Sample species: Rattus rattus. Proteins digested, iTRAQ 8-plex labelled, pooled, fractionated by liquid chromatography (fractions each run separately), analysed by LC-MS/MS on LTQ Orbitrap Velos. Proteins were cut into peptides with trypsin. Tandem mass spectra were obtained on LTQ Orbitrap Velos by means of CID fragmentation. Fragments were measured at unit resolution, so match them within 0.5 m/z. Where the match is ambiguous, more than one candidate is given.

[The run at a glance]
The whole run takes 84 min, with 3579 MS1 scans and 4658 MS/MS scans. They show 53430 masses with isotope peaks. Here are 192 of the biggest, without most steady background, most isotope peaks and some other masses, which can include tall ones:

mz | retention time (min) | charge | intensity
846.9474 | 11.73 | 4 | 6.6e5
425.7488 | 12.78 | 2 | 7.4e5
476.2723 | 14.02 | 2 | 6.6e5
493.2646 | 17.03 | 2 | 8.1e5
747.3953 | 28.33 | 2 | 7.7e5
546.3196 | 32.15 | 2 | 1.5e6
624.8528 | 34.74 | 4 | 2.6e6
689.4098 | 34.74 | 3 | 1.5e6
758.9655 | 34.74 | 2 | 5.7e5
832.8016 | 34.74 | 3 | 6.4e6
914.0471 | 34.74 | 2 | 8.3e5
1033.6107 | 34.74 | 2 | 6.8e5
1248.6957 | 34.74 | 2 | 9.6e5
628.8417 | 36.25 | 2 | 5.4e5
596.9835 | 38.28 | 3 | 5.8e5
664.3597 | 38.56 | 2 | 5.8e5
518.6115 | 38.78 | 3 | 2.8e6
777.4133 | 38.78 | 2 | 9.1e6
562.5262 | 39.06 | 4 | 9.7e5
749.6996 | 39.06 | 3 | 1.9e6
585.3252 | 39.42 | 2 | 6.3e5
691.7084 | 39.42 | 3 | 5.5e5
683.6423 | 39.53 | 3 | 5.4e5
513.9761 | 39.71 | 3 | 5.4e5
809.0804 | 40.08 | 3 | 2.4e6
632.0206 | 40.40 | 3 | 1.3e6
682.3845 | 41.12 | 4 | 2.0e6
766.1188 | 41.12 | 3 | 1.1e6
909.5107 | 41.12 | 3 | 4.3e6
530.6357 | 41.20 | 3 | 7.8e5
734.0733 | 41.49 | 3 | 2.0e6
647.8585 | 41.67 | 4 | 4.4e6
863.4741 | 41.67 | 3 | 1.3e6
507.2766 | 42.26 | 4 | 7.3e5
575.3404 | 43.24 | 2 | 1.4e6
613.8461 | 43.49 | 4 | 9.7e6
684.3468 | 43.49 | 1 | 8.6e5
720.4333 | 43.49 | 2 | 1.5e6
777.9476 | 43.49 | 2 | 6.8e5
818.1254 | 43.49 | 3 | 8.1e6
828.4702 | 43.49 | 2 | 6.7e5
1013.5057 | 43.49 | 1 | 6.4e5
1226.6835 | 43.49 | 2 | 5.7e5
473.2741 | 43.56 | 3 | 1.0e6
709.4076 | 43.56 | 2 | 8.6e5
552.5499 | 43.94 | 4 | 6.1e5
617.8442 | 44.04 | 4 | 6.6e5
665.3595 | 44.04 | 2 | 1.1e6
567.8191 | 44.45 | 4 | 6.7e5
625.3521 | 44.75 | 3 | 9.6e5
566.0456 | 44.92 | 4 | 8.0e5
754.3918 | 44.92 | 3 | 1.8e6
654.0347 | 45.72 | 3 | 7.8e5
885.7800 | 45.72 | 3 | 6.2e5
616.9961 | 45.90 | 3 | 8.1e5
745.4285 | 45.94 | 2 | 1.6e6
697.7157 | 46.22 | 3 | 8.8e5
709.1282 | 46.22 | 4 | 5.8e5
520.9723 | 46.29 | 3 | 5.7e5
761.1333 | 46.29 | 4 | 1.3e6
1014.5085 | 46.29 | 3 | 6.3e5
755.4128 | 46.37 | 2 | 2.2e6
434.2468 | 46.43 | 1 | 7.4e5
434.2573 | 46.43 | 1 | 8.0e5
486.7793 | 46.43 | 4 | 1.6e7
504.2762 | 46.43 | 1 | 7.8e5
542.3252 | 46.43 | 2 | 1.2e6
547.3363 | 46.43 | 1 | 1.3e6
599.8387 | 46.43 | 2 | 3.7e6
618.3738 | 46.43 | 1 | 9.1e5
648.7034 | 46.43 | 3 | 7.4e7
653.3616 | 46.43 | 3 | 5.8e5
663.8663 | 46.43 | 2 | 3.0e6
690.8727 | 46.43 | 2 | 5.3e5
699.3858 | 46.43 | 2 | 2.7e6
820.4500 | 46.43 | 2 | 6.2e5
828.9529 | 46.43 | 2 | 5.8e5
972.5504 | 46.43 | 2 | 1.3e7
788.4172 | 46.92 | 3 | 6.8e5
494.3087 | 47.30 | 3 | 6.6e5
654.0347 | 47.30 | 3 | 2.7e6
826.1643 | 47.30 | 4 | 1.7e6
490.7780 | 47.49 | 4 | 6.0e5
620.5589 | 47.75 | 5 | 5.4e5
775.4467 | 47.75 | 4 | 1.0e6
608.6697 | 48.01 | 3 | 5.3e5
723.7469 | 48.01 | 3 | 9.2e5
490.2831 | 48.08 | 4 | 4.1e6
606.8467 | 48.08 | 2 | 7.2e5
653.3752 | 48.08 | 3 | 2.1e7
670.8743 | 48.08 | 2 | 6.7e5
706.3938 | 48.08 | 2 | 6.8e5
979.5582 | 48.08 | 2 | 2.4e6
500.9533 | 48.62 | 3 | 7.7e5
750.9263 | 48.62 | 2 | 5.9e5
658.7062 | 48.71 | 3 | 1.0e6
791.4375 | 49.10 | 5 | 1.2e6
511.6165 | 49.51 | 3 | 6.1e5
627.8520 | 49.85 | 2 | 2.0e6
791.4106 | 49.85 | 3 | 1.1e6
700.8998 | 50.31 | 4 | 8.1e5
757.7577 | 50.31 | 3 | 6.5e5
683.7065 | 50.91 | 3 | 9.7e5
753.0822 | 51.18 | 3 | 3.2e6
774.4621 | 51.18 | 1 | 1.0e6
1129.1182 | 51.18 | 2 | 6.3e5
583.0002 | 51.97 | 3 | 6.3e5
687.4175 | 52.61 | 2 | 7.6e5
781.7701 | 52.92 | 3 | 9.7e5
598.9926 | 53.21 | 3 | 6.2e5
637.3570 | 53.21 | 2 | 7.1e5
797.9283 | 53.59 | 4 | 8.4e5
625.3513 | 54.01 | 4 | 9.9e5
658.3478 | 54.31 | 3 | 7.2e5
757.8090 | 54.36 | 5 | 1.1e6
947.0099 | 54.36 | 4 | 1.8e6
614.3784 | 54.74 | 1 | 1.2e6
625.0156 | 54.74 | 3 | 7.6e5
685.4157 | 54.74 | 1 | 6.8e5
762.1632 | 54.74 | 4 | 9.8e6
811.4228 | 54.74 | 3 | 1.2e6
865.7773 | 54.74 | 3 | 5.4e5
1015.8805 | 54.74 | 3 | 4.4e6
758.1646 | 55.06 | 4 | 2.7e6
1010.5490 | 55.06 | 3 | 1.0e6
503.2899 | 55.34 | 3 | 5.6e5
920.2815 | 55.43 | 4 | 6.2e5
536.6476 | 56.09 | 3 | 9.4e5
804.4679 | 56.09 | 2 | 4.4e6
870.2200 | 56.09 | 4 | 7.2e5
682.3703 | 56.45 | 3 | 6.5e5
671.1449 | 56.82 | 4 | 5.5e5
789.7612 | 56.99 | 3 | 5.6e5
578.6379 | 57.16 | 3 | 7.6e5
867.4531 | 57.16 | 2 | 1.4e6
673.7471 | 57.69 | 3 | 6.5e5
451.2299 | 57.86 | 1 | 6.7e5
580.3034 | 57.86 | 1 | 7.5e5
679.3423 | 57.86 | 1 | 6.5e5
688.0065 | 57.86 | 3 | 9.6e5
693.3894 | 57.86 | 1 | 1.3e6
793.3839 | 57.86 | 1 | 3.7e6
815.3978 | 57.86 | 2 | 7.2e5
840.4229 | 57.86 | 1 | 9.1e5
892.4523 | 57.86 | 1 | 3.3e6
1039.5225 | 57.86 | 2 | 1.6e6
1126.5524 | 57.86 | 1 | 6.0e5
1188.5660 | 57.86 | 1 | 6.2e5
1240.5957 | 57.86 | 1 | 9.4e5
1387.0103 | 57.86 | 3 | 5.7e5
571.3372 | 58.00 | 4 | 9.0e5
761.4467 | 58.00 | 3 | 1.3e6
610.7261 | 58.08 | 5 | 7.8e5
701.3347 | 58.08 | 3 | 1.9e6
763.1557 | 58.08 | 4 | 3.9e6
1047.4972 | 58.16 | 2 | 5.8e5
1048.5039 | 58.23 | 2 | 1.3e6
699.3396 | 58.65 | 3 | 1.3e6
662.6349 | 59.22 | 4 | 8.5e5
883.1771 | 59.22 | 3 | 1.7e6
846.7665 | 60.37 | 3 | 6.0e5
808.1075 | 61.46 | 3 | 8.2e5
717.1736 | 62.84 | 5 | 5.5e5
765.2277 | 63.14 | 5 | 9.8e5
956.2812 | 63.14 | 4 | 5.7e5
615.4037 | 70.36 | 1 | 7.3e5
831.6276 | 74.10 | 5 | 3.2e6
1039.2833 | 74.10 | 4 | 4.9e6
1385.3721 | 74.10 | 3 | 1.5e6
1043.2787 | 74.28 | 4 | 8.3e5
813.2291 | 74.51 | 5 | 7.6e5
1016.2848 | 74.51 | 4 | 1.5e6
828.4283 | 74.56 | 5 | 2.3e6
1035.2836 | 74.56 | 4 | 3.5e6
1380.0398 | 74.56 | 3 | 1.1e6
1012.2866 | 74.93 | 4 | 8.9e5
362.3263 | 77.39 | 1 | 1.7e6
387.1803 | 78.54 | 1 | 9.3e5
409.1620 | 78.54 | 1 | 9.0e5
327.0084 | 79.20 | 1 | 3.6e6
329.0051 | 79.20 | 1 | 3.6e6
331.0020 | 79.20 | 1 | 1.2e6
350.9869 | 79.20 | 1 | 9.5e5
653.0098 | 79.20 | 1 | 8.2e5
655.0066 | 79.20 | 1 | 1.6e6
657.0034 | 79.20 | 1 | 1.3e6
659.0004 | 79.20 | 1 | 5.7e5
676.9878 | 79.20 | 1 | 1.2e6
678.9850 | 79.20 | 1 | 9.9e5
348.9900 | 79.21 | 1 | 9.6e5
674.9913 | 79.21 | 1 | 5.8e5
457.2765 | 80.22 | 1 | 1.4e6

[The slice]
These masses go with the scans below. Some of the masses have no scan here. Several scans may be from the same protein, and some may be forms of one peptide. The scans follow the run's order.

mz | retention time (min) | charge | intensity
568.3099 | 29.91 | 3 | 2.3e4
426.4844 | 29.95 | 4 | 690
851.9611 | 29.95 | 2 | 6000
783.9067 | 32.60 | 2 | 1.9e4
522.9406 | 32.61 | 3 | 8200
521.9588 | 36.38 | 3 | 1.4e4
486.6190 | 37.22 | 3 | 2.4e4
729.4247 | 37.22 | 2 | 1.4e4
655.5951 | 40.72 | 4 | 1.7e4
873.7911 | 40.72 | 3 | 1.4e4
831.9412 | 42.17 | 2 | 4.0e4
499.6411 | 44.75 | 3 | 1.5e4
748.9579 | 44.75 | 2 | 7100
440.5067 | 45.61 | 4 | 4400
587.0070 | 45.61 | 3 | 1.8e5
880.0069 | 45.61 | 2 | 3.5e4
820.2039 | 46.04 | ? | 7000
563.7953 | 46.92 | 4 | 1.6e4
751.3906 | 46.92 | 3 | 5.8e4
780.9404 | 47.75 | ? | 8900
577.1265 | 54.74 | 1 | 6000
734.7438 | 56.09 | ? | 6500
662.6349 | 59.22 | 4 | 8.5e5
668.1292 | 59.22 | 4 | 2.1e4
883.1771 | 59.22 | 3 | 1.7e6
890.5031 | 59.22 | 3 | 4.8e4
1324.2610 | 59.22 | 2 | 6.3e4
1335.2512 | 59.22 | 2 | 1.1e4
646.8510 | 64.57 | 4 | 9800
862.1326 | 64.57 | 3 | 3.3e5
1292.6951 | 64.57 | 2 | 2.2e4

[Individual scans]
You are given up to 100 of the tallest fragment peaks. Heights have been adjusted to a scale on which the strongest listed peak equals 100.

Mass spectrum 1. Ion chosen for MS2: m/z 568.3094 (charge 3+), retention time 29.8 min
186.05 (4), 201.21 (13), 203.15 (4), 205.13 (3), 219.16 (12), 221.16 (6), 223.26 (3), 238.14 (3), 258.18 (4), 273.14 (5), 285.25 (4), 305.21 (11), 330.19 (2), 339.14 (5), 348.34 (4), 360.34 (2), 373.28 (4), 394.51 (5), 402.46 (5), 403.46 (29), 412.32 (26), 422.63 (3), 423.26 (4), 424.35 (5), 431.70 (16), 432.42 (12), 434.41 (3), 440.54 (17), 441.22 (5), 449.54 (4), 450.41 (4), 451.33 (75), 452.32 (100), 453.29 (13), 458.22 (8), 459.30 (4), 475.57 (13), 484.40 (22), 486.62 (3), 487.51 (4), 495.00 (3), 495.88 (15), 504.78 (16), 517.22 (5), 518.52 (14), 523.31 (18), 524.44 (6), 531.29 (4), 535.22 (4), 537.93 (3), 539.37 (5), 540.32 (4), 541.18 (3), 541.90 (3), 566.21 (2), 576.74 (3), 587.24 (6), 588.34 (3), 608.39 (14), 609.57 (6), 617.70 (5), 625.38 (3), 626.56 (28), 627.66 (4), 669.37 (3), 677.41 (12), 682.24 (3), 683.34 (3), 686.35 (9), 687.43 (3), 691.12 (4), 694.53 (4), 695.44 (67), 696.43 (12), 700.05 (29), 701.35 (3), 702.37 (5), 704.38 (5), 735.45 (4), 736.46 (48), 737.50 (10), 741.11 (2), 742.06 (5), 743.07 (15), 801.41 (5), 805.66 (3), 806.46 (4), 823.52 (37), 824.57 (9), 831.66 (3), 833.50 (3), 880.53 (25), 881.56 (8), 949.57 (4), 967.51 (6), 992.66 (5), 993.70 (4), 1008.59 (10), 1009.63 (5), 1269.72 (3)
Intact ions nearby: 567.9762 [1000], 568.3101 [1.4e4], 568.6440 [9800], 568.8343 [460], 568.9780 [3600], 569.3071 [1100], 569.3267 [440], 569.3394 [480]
Peptide call: (itraq8)-FVGQSGQEDK(itraq8) (high, 99%)
Fragment annotation:
y1: 451.33
y3: 695.44
y6: 967.51
y6(2+): 484.40
y9(2+): 626.56
b1: 452.32
b3: 608.39
b4: 736.46
b7: 1008.59
b7(2+): 504.78
y3-H2O: 677.41
b5-H2O(2+): 403.46
b7-H2O(2+): 495.88
a1: 424.35
a2: 523.31
b5(2+) or y4(2+): 412.32
b6-H2O(2+) or y5-H2O(2+): 431.70
y5(2+) or b6(2+): 440.54
y4 or b5: 823.52
y5 or b6: 880.53
b1 13C: 453.29
b3 13C: 609.57
y3 13C: 696.43
b4 13C: 737.50
b7 13C: 1009.63

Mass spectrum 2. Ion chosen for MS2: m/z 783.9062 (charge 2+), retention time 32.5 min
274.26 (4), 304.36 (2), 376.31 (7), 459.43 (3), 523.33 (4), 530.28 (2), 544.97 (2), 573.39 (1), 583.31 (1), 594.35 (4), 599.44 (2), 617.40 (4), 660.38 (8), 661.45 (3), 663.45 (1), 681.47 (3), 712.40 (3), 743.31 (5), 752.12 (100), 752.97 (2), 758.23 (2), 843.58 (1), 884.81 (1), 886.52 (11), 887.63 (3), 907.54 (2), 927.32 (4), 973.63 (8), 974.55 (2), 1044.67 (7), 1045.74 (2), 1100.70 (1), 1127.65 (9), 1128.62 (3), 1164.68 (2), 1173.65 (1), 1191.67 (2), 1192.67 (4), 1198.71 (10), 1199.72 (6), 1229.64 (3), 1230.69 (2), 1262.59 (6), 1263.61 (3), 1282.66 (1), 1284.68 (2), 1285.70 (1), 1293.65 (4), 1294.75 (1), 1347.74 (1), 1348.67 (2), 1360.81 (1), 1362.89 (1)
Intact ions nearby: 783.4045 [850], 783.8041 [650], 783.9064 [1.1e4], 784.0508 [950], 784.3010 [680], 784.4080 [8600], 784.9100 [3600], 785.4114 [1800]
Peptide call: (itraq8)-AM(ox)ASPESGLEVR (high, 99%)
Fragment annotation:
y2: 274.26
y5: 573.39
y6: 660.38
y8: 886.52
y9: 973.63
y10: 1044.67
y11: 1191.67
b1: 376.31
b2: 523.33
b3: 594.35
b4: 681.47
b6: 907.54
b9: 1164.68
b10: 1293.65
y11-H2O: 1173.65
b4-H2O: 663.45
y6 13C: 661.45
y8 13C: 887.63
y9 13C: 974.55
y10 13C: 1045.74
b10 13C: 1294.75

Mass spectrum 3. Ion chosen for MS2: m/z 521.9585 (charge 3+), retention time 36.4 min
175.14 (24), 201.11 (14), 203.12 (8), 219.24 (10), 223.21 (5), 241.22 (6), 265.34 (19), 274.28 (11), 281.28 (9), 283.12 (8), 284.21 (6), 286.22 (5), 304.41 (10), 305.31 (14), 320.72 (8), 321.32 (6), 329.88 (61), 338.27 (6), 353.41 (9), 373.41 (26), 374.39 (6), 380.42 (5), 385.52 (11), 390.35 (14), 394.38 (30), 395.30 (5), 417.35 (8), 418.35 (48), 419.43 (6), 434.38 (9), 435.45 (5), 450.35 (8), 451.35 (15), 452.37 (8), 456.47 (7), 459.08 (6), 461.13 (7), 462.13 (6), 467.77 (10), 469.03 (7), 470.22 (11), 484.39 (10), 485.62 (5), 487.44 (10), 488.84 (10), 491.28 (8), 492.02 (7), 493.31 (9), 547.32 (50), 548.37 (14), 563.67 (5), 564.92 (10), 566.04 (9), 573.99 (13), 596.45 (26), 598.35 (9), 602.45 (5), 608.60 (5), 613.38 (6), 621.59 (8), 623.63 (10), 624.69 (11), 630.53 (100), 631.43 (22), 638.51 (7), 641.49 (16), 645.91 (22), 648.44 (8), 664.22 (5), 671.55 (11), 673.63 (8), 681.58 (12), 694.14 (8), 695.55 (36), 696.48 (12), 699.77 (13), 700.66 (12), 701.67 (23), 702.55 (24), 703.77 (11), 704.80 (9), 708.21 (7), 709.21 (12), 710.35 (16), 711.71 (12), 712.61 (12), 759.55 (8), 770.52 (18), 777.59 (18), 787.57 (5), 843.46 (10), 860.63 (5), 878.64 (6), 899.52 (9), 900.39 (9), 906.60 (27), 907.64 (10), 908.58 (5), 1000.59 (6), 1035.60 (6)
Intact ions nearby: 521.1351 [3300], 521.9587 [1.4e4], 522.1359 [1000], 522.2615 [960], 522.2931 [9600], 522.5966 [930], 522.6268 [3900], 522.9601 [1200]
Peptide call: (itraq8)-LETEEERVVR (high, 99%)
Fragment annotation:
y1: 175.14
y2: 274.28
y3: 373.41
y5(2+): 329.88
y6: 787.57
y6(2+): 394.38
y7(2+): 459.08
y9(2+): 573.99
b1: 418.35
b2: 547.32
b3: 648.44
b4: 777.59
b5: 906.60
b6: 1035.60
b7(2+): 596.45
b8(2+): 645.91
b9(2+): 695.55
b3-H2O: 630.53
b4-H2O: 759.55
a1: 390.35
y3 13C: 374.39
b1 13C: 419.43
b2 13C: 548.37
b3-H2O 13C: 631.43
b5 13C: 907.64

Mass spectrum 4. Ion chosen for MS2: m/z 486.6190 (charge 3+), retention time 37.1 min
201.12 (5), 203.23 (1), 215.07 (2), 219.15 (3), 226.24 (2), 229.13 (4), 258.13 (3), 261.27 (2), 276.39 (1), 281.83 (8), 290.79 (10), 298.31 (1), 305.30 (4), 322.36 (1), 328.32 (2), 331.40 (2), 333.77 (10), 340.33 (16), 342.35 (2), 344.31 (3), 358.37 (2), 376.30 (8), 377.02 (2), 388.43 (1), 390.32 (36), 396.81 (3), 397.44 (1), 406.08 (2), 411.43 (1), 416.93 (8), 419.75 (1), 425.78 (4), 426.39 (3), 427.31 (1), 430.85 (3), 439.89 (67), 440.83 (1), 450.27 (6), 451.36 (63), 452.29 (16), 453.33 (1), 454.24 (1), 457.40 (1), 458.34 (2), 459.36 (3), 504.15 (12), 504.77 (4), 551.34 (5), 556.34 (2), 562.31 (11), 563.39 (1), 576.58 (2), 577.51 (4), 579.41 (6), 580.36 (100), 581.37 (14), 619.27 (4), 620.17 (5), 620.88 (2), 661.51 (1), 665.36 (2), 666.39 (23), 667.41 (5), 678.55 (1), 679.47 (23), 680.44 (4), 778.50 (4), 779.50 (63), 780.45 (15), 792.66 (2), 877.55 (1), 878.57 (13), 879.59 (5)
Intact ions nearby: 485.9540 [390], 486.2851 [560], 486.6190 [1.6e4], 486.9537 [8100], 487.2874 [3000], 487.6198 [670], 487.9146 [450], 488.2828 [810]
Peptide call: (itraq8)-M(ox)VDIVEK(itraq8) (high, 99%)
Fragment annotation:
y1: 451.36
y2: 580.36
y2(2+): 290.79
y3: 679.47
y3(2+): 340.33
y4(2+): 396.81
b2: 551.34
b3: 666.39
b3(2+): 333.77
b4: 779.50
b4(2+): 390.32
b5: 878.57
b5(2+): 439.89
y2-H2O: 562.31
b5-H2O(2+): 430.85
y6(2+) or b6(2+): 504.15
y2-H2O 13C: 563.39
y2 13C: 581.37
b3 13C: 667.41
y3 13C: 680.44
b4 13C: 780.45
b5 13C: 879.59

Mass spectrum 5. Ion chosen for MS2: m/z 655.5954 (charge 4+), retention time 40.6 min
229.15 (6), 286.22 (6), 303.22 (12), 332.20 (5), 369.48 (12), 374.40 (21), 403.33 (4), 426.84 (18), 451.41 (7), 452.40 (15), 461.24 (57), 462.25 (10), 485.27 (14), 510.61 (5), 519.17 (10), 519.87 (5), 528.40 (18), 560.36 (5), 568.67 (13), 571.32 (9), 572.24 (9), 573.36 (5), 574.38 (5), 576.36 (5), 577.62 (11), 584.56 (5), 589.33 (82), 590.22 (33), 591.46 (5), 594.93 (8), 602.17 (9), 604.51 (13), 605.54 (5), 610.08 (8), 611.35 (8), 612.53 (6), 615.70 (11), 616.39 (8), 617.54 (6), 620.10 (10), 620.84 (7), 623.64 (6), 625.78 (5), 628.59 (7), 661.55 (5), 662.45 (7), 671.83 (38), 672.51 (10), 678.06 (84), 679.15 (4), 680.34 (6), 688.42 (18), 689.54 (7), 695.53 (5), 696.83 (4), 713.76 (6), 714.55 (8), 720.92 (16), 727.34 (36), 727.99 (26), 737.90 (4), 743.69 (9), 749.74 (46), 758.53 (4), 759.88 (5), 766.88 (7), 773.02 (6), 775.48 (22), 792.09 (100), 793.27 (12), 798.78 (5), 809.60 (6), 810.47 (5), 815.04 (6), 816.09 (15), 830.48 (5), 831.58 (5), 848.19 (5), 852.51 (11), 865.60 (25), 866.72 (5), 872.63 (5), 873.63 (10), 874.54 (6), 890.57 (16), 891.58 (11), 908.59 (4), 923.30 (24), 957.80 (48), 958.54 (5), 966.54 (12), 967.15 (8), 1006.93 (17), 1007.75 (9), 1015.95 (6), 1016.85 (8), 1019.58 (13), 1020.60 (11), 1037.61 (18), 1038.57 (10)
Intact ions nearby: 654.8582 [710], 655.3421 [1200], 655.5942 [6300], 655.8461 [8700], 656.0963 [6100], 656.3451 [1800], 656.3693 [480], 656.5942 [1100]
Peptide call: (itraq8)-K(itraq8)N(deam)GVQAM(ox)VEFDSVQSAQR (fairly high, 95%)
Fragment annotation:
y2: 303.22
y3: 374.40
y4: 461.24
y5: 589.33
y6: 688.42
y7: 775.48
y8: 890.57
y9: 1037.61
b1(2+): 369.48
b2: 852.51
b2(2+): 426.84
b6(2+): 604.51
b7(2+): 678.06
b8(2+): 727.34
b9(2+): 792.09
b10(2+): 865.60
b11(2+): 923.30
b12(2+): 966.54
y5-H2O: 571.32
y9-H2O: 1019.58
b12-H2O(2+): 957.80
y4 13C: 462.25
y5 13C: 590.22
y6 13C: 689.54
y9-H2O 13C: 1020.60
y9 13C: 1038.57

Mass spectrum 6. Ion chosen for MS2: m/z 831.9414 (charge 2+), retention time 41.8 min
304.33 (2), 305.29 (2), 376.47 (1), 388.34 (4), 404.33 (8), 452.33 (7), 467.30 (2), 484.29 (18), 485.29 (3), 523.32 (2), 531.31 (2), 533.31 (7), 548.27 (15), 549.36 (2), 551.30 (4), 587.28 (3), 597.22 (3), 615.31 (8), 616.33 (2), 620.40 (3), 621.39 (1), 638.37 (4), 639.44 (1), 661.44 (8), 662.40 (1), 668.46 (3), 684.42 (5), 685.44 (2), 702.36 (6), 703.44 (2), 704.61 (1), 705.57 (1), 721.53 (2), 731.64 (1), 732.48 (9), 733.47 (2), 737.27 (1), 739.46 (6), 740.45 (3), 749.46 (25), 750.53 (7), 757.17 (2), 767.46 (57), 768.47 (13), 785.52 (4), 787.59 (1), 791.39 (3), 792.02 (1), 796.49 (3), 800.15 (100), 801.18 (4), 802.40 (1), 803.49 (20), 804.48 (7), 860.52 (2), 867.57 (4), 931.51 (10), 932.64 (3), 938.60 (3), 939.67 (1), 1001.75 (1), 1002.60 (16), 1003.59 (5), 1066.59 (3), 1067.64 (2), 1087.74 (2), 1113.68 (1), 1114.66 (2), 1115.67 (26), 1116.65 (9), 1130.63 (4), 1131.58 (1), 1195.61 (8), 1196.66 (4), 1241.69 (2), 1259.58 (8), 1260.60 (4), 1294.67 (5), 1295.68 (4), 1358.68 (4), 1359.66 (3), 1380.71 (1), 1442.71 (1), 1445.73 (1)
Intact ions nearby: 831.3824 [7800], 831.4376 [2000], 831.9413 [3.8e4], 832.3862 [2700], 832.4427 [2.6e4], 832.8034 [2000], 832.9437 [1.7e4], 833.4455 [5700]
Peptide call: (itraq8)-VEQAAQAIPM(ox)ER (high, 99%)
Fragment annotation:
y4: 548.27
y8: 931.51
y10: 1130.63
y11: 1259.58
b1: 404.33
b2: 533.31
b5: 803.49
b8: 1115.67
b5-H2O: 785.52
b9-NH3: 1195.61
a8: 1087.74
b3 or y5: 661.44
b4 or y6: 732.48
b7 or y9: 1002.60
y4 13C: 549.36
b5 13C: 804.48
y8 13C: 932.64
b8 13C: 1116.65
y10 13C: 1131.58
b9-NH3 13C: 1196.66
y11 13C: 1260.60

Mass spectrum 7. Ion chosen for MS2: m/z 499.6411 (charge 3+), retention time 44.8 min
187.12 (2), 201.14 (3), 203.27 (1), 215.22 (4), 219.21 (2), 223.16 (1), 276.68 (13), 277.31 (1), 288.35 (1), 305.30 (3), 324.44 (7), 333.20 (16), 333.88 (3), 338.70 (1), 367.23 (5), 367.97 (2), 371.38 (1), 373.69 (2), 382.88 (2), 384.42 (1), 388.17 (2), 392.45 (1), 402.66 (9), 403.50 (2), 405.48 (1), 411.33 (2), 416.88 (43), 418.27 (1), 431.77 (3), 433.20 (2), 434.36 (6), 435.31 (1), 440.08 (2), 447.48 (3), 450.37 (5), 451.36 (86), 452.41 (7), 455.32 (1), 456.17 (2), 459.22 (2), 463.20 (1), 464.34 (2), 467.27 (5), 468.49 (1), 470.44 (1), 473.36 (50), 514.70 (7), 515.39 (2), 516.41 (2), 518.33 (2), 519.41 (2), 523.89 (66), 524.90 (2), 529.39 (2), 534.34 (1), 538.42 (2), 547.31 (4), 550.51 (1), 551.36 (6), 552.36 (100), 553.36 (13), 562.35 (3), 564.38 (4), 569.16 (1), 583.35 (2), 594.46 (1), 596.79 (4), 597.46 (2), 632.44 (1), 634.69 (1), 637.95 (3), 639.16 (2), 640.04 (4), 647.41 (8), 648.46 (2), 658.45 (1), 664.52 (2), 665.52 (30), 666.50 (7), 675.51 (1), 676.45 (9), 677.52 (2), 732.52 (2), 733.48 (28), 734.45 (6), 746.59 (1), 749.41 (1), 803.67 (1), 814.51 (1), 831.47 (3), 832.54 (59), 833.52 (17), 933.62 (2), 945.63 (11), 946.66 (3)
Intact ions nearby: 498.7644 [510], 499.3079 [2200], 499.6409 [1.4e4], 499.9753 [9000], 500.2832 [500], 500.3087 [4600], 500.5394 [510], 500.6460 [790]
Peptide call: (itraq8)-ELEGVITK(itraq8) (high, 99%)
Fragment annotation:
y1: 451.36
y2: 552.36
y2(2+): 276.68
y3: 665.52
y3(2+): 333.20
b2: 547.31
b3: 676.45
b4: 733.48
b4(2+): 367.23
b5: 832.54
b5(2+): 416.88
b6: 945.63
b6(2+): 473.36
b7(2+): 523.89
y3-H2O: 647.41
y5-H2O(2+) or y5-NH3(2+): 402.66
y1 13C: 452.41
y2 13C: 553.36
y3 13C: 666.50
b3 13C: 677.52
b4 13C: 734.45
b5 13C: 833.52
b6 13C: 946.66

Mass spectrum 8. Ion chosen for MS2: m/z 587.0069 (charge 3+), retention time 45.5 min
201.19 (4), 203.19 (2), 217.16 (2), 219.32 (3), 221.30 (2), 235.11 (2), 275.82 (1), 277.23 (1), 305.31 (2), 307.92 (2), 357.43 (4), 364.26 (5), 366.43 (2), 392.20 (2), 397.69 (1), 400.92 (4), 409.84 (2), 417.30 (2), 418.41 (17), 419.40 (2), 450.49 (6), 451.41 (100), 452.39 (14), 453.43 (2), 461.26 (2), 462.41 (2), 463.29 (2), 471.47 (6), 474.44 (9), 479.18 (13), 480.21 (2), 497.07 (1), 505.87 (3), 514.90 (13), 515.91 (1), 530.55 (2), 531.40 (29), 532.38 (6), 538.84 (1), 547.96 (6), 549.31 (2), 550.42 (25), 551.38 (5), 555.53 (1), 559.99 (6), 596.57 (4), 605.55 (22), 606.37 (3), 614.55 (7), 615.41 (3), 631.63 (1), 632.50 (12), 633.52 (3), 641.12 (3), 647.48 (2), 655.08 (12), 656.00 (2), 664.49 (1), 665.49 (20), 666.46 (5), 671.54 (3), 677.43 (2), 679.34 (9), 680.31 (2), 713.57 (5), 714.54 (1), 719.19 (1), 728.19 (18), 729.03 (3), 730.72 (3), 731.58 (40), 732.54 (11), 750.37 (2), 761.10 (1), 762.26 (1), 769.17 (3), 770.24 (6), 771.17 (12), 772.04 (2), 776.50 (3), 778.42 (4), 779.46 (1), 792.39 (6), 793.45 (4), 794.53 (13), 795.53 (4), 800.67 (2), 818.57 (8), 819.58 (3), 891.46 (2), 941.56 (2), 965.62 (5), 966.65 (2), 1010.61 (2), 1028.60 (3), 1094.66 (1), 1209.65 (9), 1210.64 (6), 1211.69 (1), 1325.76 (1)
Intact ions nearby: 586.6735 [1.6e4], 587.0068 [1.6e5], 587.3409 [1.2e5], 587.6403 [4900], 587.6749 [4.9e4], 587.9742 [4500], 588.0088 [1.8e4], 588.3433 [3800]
Peptide call: (itraq8)-IITVSM(ox)EDVK(itraq8) (high, 99%)
Fragment annotation:
y1: 451.41
y2: 550.42
y3: 665.49
y4: 794.53
y5: 941.56
y5(2+): 471.47
y6: 1028.60
y6(2+): 514.90
y9(2+): 671.54
b1: 418.41
b2: 531.40
b3: 632.50
b4: 731.58
b5: 818.57
b5(2+): 409.84
b6: 965.62
b7: 1094.66
b7(2+): 547.96
b8: 1209.65
b8(2+): 605.55
b9(2+): 655.08
y4-H2O: 776.50
y6-H2O(2+): 505.87
b3-H2O: 614.55
b4-H2O: 713.57
b6-H2O(2+): 474.44
b1 13C: 419.40
y1 13C: 452.39
b2 13C: 532.38
y2 13C: 551.38
b3-H2O 13C: 615.41
b3 13C: 633.52
y3 13C: 666.46
b4-H2O 13C: 714.54
b4 13C: 732.54
y4 13C: 795.53
b5 13C: 819.58
b6 13C: 966.65
b8 13C: 1210.64

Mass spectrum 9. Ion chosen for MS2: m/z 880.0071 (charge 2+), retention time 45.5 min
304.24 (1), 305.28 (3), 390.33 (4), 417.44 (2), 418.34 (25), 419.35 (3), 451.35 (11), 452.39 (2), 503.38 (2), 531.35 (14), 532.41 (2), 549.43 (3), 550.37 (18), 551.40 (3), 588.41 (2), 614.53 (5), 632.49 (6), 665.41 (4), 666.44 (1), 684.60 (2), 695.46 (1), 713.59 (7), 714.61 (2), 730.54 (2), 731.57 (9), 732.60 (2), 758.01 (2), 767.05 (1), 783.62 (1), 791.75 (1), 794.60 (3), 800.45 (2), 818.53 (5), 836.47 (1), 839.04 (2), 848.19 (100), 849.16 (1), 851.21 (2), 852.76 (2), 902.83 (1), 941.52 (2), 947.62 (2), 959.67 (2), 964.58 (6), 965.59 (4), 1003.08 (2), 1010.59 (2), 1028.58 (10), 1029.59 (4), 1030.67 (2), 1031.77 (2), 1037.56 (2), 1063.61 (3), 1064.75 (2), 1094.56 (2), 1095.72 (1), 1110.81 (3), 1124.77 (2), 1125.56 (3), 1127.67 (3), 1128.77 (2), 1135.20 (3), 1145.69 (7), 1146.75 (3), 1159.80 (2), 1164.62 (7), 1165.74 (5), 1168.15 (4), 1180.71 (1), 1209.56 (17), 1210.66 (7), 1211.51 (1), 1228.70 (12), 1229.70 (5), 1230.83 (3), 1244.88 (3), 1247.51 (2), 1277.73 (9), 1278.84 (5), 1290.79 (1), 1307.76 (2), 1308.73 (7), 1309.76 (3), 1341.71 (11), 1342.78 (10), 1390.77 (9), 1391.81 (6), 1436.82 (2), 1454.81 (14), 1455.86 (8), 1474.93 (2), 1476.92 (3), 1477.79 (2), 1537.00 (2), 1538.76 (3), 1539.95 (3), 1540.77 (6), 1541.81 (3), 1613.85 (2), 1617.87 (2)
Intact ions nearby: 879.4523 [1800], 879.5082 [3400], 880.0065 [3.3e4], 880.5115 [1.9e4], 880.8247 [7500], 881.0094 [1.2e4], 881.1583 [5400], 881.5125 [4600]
Same neutral mass as scan 8, in a different charge state and at about the same time. Recurring here: that scan's b5, b6, b8, y1, y2, y3, y4 and y6.
Peptide call: (itraq8)-IITVSM(ox)EDVK(itraq8) (high, 99%)
Fragment annotation:
y1: 451.35
y2: 550.37
y3: 665.41
y4: 794.60
y6: 1028.58
y7: 1127.67
y8: 1228.70
y9: 1341.71
b1: 418.34
b2: 531.35
b3: 632.49
b4: 731.57
b5: 818.53
b6: 965.59
b8: 1209.56
b9: 1308.73
y6-H2O: 1010.59
b3-H2O: 614.53
b4-H2O: 713.59
b6-H2O: 947.62
a1: 390.33
a2: 503.38
b1 13C: 419.35
y1 13C: 452.39
y2 13C: 551.40
y3 13C: 666.44
b4-H2O 13C: 714.61
b4 13C: 732.60
y6 13C: 1029.59
y7 13C: 1128.77
y8 13C: 1229.70
b9 13C: 1309.76
y9 13C: 1342.78

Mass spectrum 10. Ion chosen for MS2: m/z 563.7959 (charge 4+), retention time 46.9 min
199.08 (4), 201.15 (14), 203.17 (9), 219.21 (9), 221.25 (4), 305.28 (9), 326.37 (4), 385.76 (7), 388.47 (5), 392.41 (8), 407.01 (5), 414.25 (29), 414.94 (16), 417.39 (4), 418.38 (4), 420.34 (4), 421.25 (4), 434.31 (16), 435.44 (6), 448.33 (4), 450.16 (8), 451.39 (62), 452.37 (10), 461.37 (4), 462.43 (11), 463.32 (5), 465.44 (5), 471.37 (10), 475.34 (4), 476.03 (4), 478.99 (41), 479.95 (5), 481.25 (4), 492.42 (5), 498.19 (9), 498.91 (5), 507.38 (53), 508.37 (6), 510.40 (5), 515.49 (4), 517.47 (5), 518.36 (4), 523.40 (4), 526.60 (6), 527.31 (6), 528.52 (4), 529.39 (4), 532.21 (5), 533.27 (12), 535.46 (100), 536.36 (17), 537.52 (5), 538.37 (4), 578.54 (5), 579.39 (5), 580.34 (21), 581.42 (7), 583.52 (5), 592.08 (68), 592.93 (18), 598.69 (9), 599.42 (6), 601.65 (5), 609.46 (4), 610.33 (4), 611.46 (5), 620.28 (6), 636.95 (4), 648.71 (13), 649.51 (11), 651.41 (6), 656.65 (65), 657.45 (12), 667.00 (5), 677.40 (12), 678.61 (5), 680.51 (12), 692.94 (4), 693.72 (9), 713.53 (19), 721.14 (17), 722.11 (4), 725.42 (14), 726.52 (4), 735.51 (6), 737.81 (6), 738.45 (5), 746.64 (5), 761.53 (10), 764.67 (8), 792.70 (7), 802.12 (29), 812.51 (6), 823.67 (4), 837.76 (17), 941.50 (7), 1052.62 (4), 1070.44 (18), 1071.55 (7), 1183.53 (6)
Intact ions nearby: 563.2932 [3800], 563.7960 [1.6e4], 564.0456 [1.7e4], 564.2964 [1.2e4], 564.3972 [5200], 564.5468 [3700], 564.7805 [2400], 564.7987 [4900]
Peptide call: (itraq8)-SW(diox)DSEEILEGYK(itraq8)R (fairly high, 85%) or other (very low, 15%)
Fragment annotation:
y4(2+): 414.25
y5(2+): 478.99
y6(2+): 535.46
y7(2+): 592.08
y8(2+): 656.65
y9(2+): 721.14
b1: 392.41
b2: 610.33
b3: 725.42
b4: 812.51
b5: 941.50
b5(2+): 471.37
b6: 1070.44
b7: 1183.53
b8(2+): 648.71
b9(2+): 713.53
b3 13C: 726.52
b6 13C: 1071.55

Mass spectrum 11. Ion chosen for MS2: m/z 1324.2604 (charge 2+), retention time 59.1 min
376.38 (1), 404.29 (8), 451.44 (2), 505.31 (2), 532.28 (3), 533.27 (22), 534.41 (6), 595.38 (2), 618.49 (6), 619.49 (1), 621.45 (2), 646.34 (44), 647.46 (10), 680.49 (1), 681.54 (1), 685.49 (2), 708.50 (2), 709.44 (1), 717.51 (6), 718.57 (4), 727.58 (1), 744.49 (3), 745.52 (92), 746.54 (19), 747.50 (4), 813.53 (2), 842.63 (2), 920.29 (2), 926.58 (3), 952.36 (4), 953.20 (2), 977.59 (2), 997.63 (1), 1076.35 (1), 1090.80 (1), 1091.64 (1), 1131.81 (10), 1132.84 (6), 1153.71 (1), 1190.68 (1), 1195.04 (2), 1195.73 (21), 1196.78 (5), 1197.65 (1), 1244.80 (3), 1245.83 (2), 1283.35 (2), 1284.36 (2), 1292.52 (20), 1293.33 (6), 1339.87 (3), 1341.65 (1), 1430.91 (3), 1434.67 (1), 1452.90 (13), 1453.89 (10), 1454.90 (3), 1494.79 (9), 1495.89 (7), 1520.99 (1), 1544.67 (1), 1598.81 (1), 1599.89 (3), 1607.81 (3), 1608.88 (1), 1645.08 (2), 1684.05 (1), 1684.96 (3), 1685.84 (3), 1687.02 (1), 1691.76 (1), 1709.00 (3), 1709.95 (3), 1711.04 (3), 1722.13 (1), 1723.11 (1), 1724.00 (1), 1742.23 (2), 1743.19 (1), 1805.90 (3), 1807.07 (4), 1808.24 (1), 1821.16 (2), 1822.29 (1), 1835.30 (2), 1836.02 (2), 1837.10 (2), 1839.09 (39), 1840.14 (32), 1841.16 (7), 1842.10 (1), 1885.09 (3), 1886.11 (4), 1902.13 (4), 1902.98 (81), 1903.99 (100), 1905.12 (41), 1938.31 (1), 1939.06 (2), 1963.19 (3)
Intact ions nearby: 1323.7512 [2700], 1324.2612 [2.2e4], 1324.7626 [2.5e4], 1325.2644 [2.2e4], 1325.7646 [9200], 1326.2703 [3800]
Peptide call: (itraq8)-VELVPPTLGEIPTAIQSM(ox)K(itraq8) (high, 99%)
Fragment annotation:
y1: 451.44
y4: 813.53
y5: 926.58
y8: 1195.73
y11: 1494.79
y12: 1607.81
y13: 1709.00
y14: 1805.90
y15: 1902.98
y15(2+): 952.36
b1: 404.29
b2: 533.27
b3: 646.34
b4: 745.52
b10: 1339.87
b11: 1452.90
b15: 1835.30
b16: 1963.19
y15-H2O: 1885.09
y15-NH3: 1886.11
a3: 618.49
a4: 717.51
b2 13C: 534.41
b3 13C: 647.46
b4 13C: 746.54
y8 13C: 1196.78
b11 13C: 1453.89
y11 13C: 1495.89
y12 13C: 1608.88
y13 13C: 1709.95
y15 13C: 1903.99

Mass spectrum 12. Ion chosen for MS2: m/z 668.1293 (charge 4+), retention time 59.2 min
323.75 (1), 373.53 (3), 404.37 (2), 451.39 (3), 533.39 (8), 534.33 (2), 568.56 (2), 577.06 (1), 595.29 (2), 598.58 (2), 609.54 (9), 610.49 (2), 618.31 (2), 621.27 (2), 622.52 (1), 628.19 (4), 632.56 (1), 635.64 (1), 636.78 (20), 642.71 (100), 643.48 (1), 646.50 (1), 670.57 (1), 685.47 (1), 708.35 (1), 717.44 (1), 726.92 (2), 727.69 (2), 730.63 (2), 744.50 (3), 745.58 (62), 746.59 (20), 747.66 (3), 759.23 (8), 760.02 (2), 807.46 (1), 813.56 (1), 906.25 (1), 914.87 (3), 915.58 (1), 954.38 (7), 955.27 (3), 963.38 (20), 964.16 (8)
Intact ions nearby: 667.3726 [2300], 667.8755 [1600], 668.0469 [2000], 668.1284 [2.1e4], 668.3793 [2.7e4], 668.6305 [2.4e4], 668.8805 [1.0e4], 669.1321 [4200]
Against scan 11, this peptide measures about 21.98 Da heavier. The peaks in common include scan 11's b2, b4 and y1. Moved by the same mass, divided by the ion's charge: that scan's y15(2+) to 963.38.
Peptide call: (itraq8)-VELVPPTLGEIPTAIQSM(ox)K(itraq8) with a sodium ion in place of a proton (+21.982 Da) (unlocalised) (fairly high, 90%)
Fragment annotation:
y1: 451.39
y11(2+): 759.23
y14(2+): 914.87
y15(2+): 963.38
b2: 533.39
b4: 745.58
b2 13C: 534.33
b4 13C: 746.59

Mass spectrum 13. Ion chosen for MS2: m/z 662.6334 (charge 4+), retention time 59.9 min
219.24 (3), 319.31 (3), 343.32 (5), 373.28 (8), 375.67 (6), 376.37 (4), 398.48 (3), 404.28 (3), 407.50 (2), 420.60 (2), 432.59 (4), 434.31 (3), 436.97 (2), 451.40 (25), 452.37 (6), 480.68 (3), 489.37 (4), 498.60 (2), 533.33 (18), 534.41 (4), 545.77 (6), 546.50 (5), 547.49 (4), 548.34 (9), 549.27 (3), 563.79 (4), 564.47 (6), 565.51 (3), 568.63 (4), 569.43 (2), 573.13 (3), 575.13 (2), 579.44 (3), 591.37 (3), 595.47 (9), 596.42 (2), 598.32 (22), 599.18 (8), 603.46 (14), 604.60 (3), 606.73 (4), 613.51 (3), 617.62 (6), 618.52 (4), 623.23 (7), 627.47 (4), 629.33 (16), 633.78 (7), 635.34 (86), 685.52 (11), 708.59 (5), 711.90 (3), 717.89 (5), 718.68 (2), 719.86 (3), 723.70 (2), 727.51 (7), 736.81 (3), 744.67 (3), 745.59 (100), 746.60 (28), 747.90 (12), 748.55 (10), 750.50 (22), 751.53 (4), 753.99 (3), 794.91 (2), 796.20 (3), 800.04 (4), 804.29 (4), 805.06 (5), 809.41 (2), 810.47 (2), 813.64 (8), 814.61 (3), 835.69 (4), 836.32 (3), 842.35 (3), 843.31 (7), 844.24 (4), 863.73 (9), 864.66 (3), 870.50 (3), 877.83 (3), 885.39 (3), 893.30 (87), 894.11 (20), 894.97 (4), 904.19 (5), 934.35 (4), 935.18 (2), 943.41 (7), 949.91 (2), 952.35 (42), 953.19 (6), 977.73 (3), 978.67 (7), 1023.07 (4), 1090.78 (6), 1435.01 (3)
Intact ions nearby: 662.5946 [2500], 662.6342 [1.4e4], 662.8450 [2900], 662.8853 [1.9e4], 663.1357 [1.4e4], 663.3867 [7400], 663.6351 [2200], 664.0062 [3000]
The same neutral mass as scan 11, in a different charge state. The peaks in common include scan 11's b1, b2, b4, y1, y4 and y15(2+).
Peptide call: (itraq8)-VELVPPTLGEIPTAIQSM(ox)K(itraq8) (high, 99%)
Fragment annotation:
y1: 451.40
y2: 598.32
y3: 685.52
y4: 813.64
y11(2+): 747.90
y15(2+): 952.35
b1: 404.28
b2: 533.33
b4: 745.59
b4(2+): 373.28
a1: 376.37
y1 13C: 452.37
b2 13C: 534.41
y2 13C: 599.18
b4 13C: 746.60
y4 13C: 814.61

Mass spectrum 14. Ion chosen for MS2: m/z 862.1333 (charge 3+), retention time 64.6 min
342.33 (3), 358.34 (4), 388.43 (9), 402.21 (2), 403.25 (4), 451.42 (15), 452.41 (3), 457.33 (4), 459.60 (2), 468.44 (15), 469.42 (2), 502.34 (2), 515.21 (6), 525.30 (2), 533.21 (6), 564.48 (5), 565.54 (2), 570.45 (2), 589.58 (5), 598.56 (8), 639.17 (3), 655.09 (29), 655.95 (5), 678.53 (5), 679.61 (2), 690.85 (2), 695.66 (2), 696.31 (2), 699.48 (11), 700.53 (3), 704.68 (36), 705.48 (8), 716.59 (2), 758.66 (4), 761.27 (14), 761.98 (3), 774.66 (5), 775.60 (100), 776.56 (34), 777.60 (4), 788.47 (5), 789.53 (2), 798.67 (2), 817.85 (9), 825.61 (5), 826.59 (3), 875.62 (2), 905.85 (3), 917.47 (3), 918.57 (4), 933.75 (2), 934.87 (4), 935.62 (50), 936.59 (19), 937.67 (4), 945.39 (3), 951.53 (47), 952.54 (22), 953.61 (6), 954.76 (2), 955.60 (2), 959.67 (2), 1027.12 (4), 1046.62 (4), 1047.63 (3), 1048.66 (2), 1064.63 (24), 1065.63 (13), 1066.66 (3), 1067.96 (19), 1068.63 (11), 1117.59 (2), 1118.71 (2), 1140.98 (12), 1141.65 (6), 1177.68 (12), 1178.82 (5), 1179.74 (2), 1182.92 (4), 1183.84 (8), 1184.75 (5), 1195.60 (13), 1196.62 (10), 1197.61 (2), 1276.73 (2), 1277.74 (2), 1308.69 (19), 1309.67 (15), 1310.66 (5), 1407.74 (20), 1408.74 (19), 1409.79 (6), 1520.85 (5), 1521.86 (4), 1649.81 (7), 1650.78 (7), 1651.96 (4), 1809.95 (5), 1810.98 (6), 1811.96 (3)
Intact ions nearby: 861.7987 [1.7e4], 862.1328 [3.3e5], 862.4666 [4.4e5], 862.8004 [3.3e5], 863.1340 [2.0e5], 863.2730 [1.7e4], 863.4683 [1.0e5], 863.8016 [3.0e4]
Peptide call: (ac)-M(ox)ETLYRVPFLVLEC(cam)PNLK(itraq8) (high, 99%)
Fragment annotation:
y1: 451.42
y2: 564.48
y3: 678.53
y4: 775.60
y4(2+): 388.43
y5: 935.62
y5(2+): 468.44
y6: 1064.63
y7: 1177.68
y8: 1276.73
y11(2+): 817.85
b4: 533.21
b5: 696.31
b7: 951.53
b9: 1195.60
b9(2+): 598.56
b10: 1308.69
b10(2+): 655.09
b11: 1407.74
b11(2+): 704.68
b12: 1520.85
b12(2+): 761.27
b13: 1649.81
b13(2+): 825.61
b14: 1809.95
b17(2+): 1067.96
y5-NH3: 918.57
y6-H2O: 1046.62
b3-H2O: 402.21
b4-H2O: 515.21
y1 13C: 452.41
y2 13C: 565.54
y3 13C: 679.61
y4 13C: 776.56
y5 13C: 936.59
b7 13C: 952.54
y6 13C: 1065.63
y7 13C: 1178.82
b9 13C: 1196.62
y8 13C: 1277.74
b10 13C: 1309.67
b11 13C: 1408.74
b12 13C: 1521.86
b13 13C: 1650.78
b14 13C: 1810.98

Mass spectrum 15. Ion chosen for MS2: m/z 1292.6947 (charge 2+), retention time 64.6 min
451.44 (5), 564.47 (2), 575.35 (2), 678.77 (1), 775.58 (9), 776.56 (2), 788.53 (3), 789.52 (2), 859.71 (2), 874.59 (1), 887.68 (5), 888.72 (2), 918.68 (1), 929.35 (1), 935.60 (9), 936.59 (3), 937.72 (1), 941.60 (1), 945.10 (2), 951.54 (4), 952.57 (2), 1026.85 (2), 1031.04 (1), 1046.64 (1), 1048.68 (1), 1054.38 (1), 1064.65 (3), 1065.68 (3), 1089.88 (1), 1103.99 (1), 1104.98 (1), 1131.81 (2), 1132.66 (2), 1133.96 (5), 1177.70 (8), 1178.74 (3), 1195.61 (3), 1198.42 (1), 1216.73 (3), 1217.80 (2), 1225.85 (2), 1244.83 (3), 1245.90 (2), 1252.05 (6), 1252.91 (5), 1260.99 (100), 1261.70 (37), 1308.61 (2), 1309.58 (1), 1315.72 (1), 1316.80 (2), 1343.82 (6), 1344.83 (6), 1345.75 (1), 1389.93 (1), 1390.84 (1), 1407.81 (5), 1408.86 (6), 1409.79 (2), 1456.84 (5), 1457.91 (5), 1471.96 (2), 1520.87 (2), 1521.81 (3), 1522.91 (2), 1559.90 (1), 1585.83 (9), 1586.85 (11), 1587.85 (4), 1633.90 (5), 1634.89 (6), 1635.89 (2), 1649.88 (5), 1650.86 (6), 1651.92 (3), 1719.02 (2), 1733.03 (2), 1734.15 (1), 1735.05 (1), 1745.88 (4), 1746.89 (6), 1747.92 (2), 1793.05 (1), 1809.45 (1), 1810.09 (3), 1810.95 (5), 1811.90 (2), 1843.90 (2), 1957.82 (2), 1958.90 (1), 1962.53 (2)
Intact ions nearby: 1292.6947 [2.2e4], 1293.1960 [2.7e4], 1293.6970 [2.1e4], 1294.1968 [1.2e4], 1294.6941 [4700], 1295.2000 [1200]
Same neutral mass as scan 14, in a different charge state and at about the same time. Recurring here: scan 14's b12, b13, b14, y1, y2, y4, y5 and y6.
Peptide call: (ac)-M(ox)ETLYRVPFLVLEC(cam)PNLK(itraq8) (high, 99%)
Fragment annotation:
y1: 451.44
y2: 564.47
y4: 775.58
y5: 935.60
y6: 1064.65
y11: 1633.90
y16(2+): 1133.96
b7: 951.54
b9: 1195.61
b11: 1407.81
b12: 1520.87
b13: 1649.88
b14: 1810.09
y4 13C: 776.56
y5 13C: 936.59
b7 13C: 952.57
b11 13C: 1408.86
y11 13C: 1634.89
b13 13C: 1650.86

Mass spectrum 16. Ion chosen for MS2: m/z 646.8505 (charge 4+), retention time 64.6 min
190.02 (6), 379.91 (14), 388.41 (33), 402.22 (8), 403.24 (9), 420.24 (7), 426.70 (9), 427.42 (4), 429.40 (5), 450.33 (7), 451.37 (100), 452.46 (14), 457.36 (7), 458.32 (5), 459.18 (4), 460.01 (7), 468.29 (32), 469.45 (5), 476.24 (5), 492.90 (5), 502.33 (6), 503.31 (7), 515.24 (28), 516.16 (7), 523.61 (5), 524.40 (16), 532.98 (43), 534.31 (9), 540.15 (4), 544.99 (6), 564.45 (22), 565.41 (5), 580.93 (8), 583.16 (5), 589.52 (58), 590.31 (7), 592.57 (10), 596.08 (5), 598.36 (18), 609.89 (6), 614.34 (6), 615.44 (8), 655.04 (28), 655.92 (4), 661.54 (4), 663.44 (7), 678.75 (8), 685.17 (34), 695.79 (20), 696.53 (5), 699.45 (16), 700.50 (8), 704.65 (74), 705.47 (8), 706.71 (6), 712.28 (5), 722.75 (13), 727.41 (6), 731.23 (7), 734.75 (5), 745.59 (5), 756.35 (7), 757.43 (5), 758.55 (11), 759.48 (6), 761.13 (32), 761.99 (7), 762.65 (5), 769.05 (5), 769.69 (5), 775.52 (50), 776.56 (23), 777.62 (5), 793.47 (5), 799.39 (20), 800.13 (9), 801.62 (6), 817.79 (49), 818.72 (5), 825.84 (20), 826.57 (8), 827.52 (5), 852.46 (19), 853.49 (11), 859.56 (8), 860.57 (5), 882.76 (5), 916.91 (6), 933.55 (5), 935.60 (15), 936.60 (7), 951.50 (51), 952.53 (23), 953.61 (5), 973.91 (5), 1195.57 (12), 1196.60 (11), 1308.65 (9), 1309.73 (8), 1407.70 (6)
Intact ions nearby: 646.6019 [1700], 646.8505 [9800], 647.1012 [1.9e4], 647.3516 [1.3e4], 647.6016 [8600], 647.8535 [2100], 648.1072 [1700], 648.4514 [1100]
The same neutral mass as scan 15, at another charge and at about the same time. Recurring here: scan 15's b7, b9, b11, y1, y2, y4 and y5.
Peptide call: (ac)-M(ox)ETLYRVPFLVLEC(cam)PNLK(itraq8) (high, 99%)
Fragment annotation:
y1: 451.37
y2: 564.45
y4: 775.52
y4(2+): 388.41
y5: 935.60
y5(2+): 468.29
y6(2+): 532.98
y10(2+): 769.05
y11(2+): 817.79
y14(3+): 685.17
y15(3+): 722.75
y17(3+): 799.39
b1: 190.02
b3: 420.24
b6: 852.46
b6(2+): 426.70
b7: 951.50
b7(2+): 476.24
b9: 1195.57
b9(2+): 598.36
b10: 1308.65
b10(2+): 655.04
b11: 1407.70
b11(2+): 704.65
b12(2+): 761.13
b13(2+): 825.84
y4-NH3: 758.55
b3-H2O: 402.22
b4-H2O: 515.24
b7-H2O: 933.55
y7(2+) or b9-H2O(2+): 589.52
y1 13C: 452.46
b4-H2O 13C: 516.16
y2 13C: 565.41
y4-NH3 13C: 759.48
y4 13C: 776.56
b6 13C: 853.49
y5 13C: 936.60
b7 13C: 952.53
b9 13C: 1196.60
b10 13C: 1309.73

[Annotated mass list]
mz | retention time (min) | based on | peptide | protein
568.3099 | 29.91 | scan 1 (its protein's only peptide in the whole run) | (itraq8)-FVGQSGQEDK(itraq8) | Ddx54 (rests on one peptide)
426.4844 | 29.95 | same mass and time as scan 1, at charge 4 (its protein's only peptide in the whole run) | (itraq8)-FVGQSGQEDK(itraq8) | Ddx54 (rests on one peptide)
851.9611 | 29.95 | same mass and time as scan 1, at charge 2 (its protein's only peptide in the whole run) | (itraq8)-FVGQSGQEDK(itraq8) | Ddx54 (rests on one peptide)
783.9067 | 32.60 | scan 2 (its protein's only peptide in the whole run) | (itraq8)-AM(ox)ASPESGLEVR | Dvl3 (rests on one peptide)
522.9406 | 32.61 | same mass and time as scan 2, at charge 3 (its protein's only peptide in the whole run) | (itraq8)-AM(ox)ASPESGLEVR | Dvl3 (rests on one peptide)
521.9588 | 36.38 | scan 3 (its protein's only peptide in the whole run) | (itraq8)-LETEEERVVR | Grk2 (rests on one peptide)
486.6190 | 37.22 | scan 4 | (itraq8)-M(ox)VDIVEK(itraq8) | Mcm7
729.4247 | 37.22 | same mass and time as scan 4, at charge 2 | (itraq8)-M(ox)VDIVEK(itraq8) | Mcm7
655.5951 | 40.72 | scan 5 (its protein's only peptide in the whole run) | (itraq8)-K(itraq8)N(deam)GVQAM(ox)VEFDSVQSAQR | Hnrnpl (rests on one peptide)
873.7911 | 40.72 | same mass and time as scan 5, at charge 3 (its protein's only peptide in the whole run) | (itraq8)-K(itraq8)N(deam)GVQAM(ox)VEFDSVQSAQR | Hnrnpl (rests on one peptide)
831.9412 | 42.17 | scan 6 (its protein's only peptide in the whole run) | (itraq8)-VEQAAQAIPM(ox)ER | Aplp1 (rests on one peptide)
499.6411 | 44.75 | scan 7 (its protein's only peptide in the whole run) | (itraq8)-ELEGVITK(itraq8) | Uso1 (rests on one peptide)
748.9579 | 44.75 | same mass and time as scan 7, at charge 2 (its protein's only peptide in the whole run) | (itraq8)-ELEGVITK(itraq8) | Uso1 (rests on one peptide)
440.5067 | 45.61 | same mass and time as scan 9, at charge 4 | (itraq8)-IITVSM(ox)EDVK(itraq8) | Nsun2
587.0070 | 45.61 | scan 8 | (itraq8)-IITVSM(ox)EDVK(itraq8) | Nsun2
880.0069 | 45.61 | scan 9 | (itraq8)-IITVSM(ox)EDVK(itraq8) | Nsun2
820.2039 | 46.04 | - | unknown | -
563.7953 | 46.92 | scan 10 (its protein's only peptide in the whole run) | (itraq8)-SW(diox)DSEEILEGYK(itraq8)R | Nars1 (rests on one peptide)
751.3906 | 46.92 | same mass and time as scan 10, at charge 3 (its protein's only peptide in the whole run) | (itraq8)-SW(diox)DSEEILEGYK(itraq8)R | Nars1 (rests on one peptide)
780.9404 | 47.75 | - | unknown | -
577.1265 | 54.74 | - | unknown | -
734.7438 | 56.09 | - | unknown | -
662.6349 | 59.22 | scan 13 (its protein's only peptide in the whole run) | (itraq8)-VELVPPTLGEIPTAIQSM(ox)K(itraq8) | Atp5mg (rests on one peptide)
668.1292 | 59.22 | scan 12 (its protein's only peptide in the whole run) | (itraq8)-VELVPPTLGEIPTAIQSM(ox)K(itraq8) and a sodium ion in place of a proton (+21.982 Da), position not fixed by the fragments | Atp5mg (rests on one peptide)
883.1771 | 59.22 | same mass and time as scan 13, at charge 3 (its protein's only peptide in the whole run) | (itraq8)-VELVPPTLGEIPTAIQSM(ox)K(itraq8) | Atp5mg (rests on one peptide)
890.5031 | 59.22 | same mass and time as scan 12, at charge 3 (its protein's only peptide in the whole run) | (itraq8)-VELVPPTLGEIPTAIQSM(ox)K(itraq8) with a sodium ion in place of a proton (+21.982 Da) (unlocalised) | Atp5mg (rests on one peptide)
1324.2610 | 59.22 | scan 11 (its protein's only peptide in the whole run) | (itraq8)-VELVPPTLGEIPTAIQSM(ox)K(itraq8) | Atp5mg (rests on one peptide)
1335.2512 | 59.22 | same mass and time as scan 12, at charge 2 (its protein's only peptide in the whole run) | (itraq8)-VELVPPTLGEIPTAIQSM(ox)K(itraq8), carrying a sodium ion in place of a proton (+21.982 Da) at an undetermined site | Atp5mg (rests on one peptide)
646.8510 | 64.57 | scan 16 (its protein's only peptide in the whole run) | (ac)-M(ox)ETLYRVPFLVLEC(cam)PNLK(itraq8) | Ostc (rests on one peptide)
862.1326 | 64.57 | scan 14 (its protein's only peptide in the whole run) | (ac)-M(ox)ETLYRVPFLVLEC(cam)PNLK(itraq8) | Ostc (rests on one peptide)
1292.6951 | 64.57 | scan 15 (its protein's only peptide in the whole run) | (ac)-M(ox)ETLYRVPFLVLEC(cam)PNLK(itraq8) | Ostc (rests on one peptide)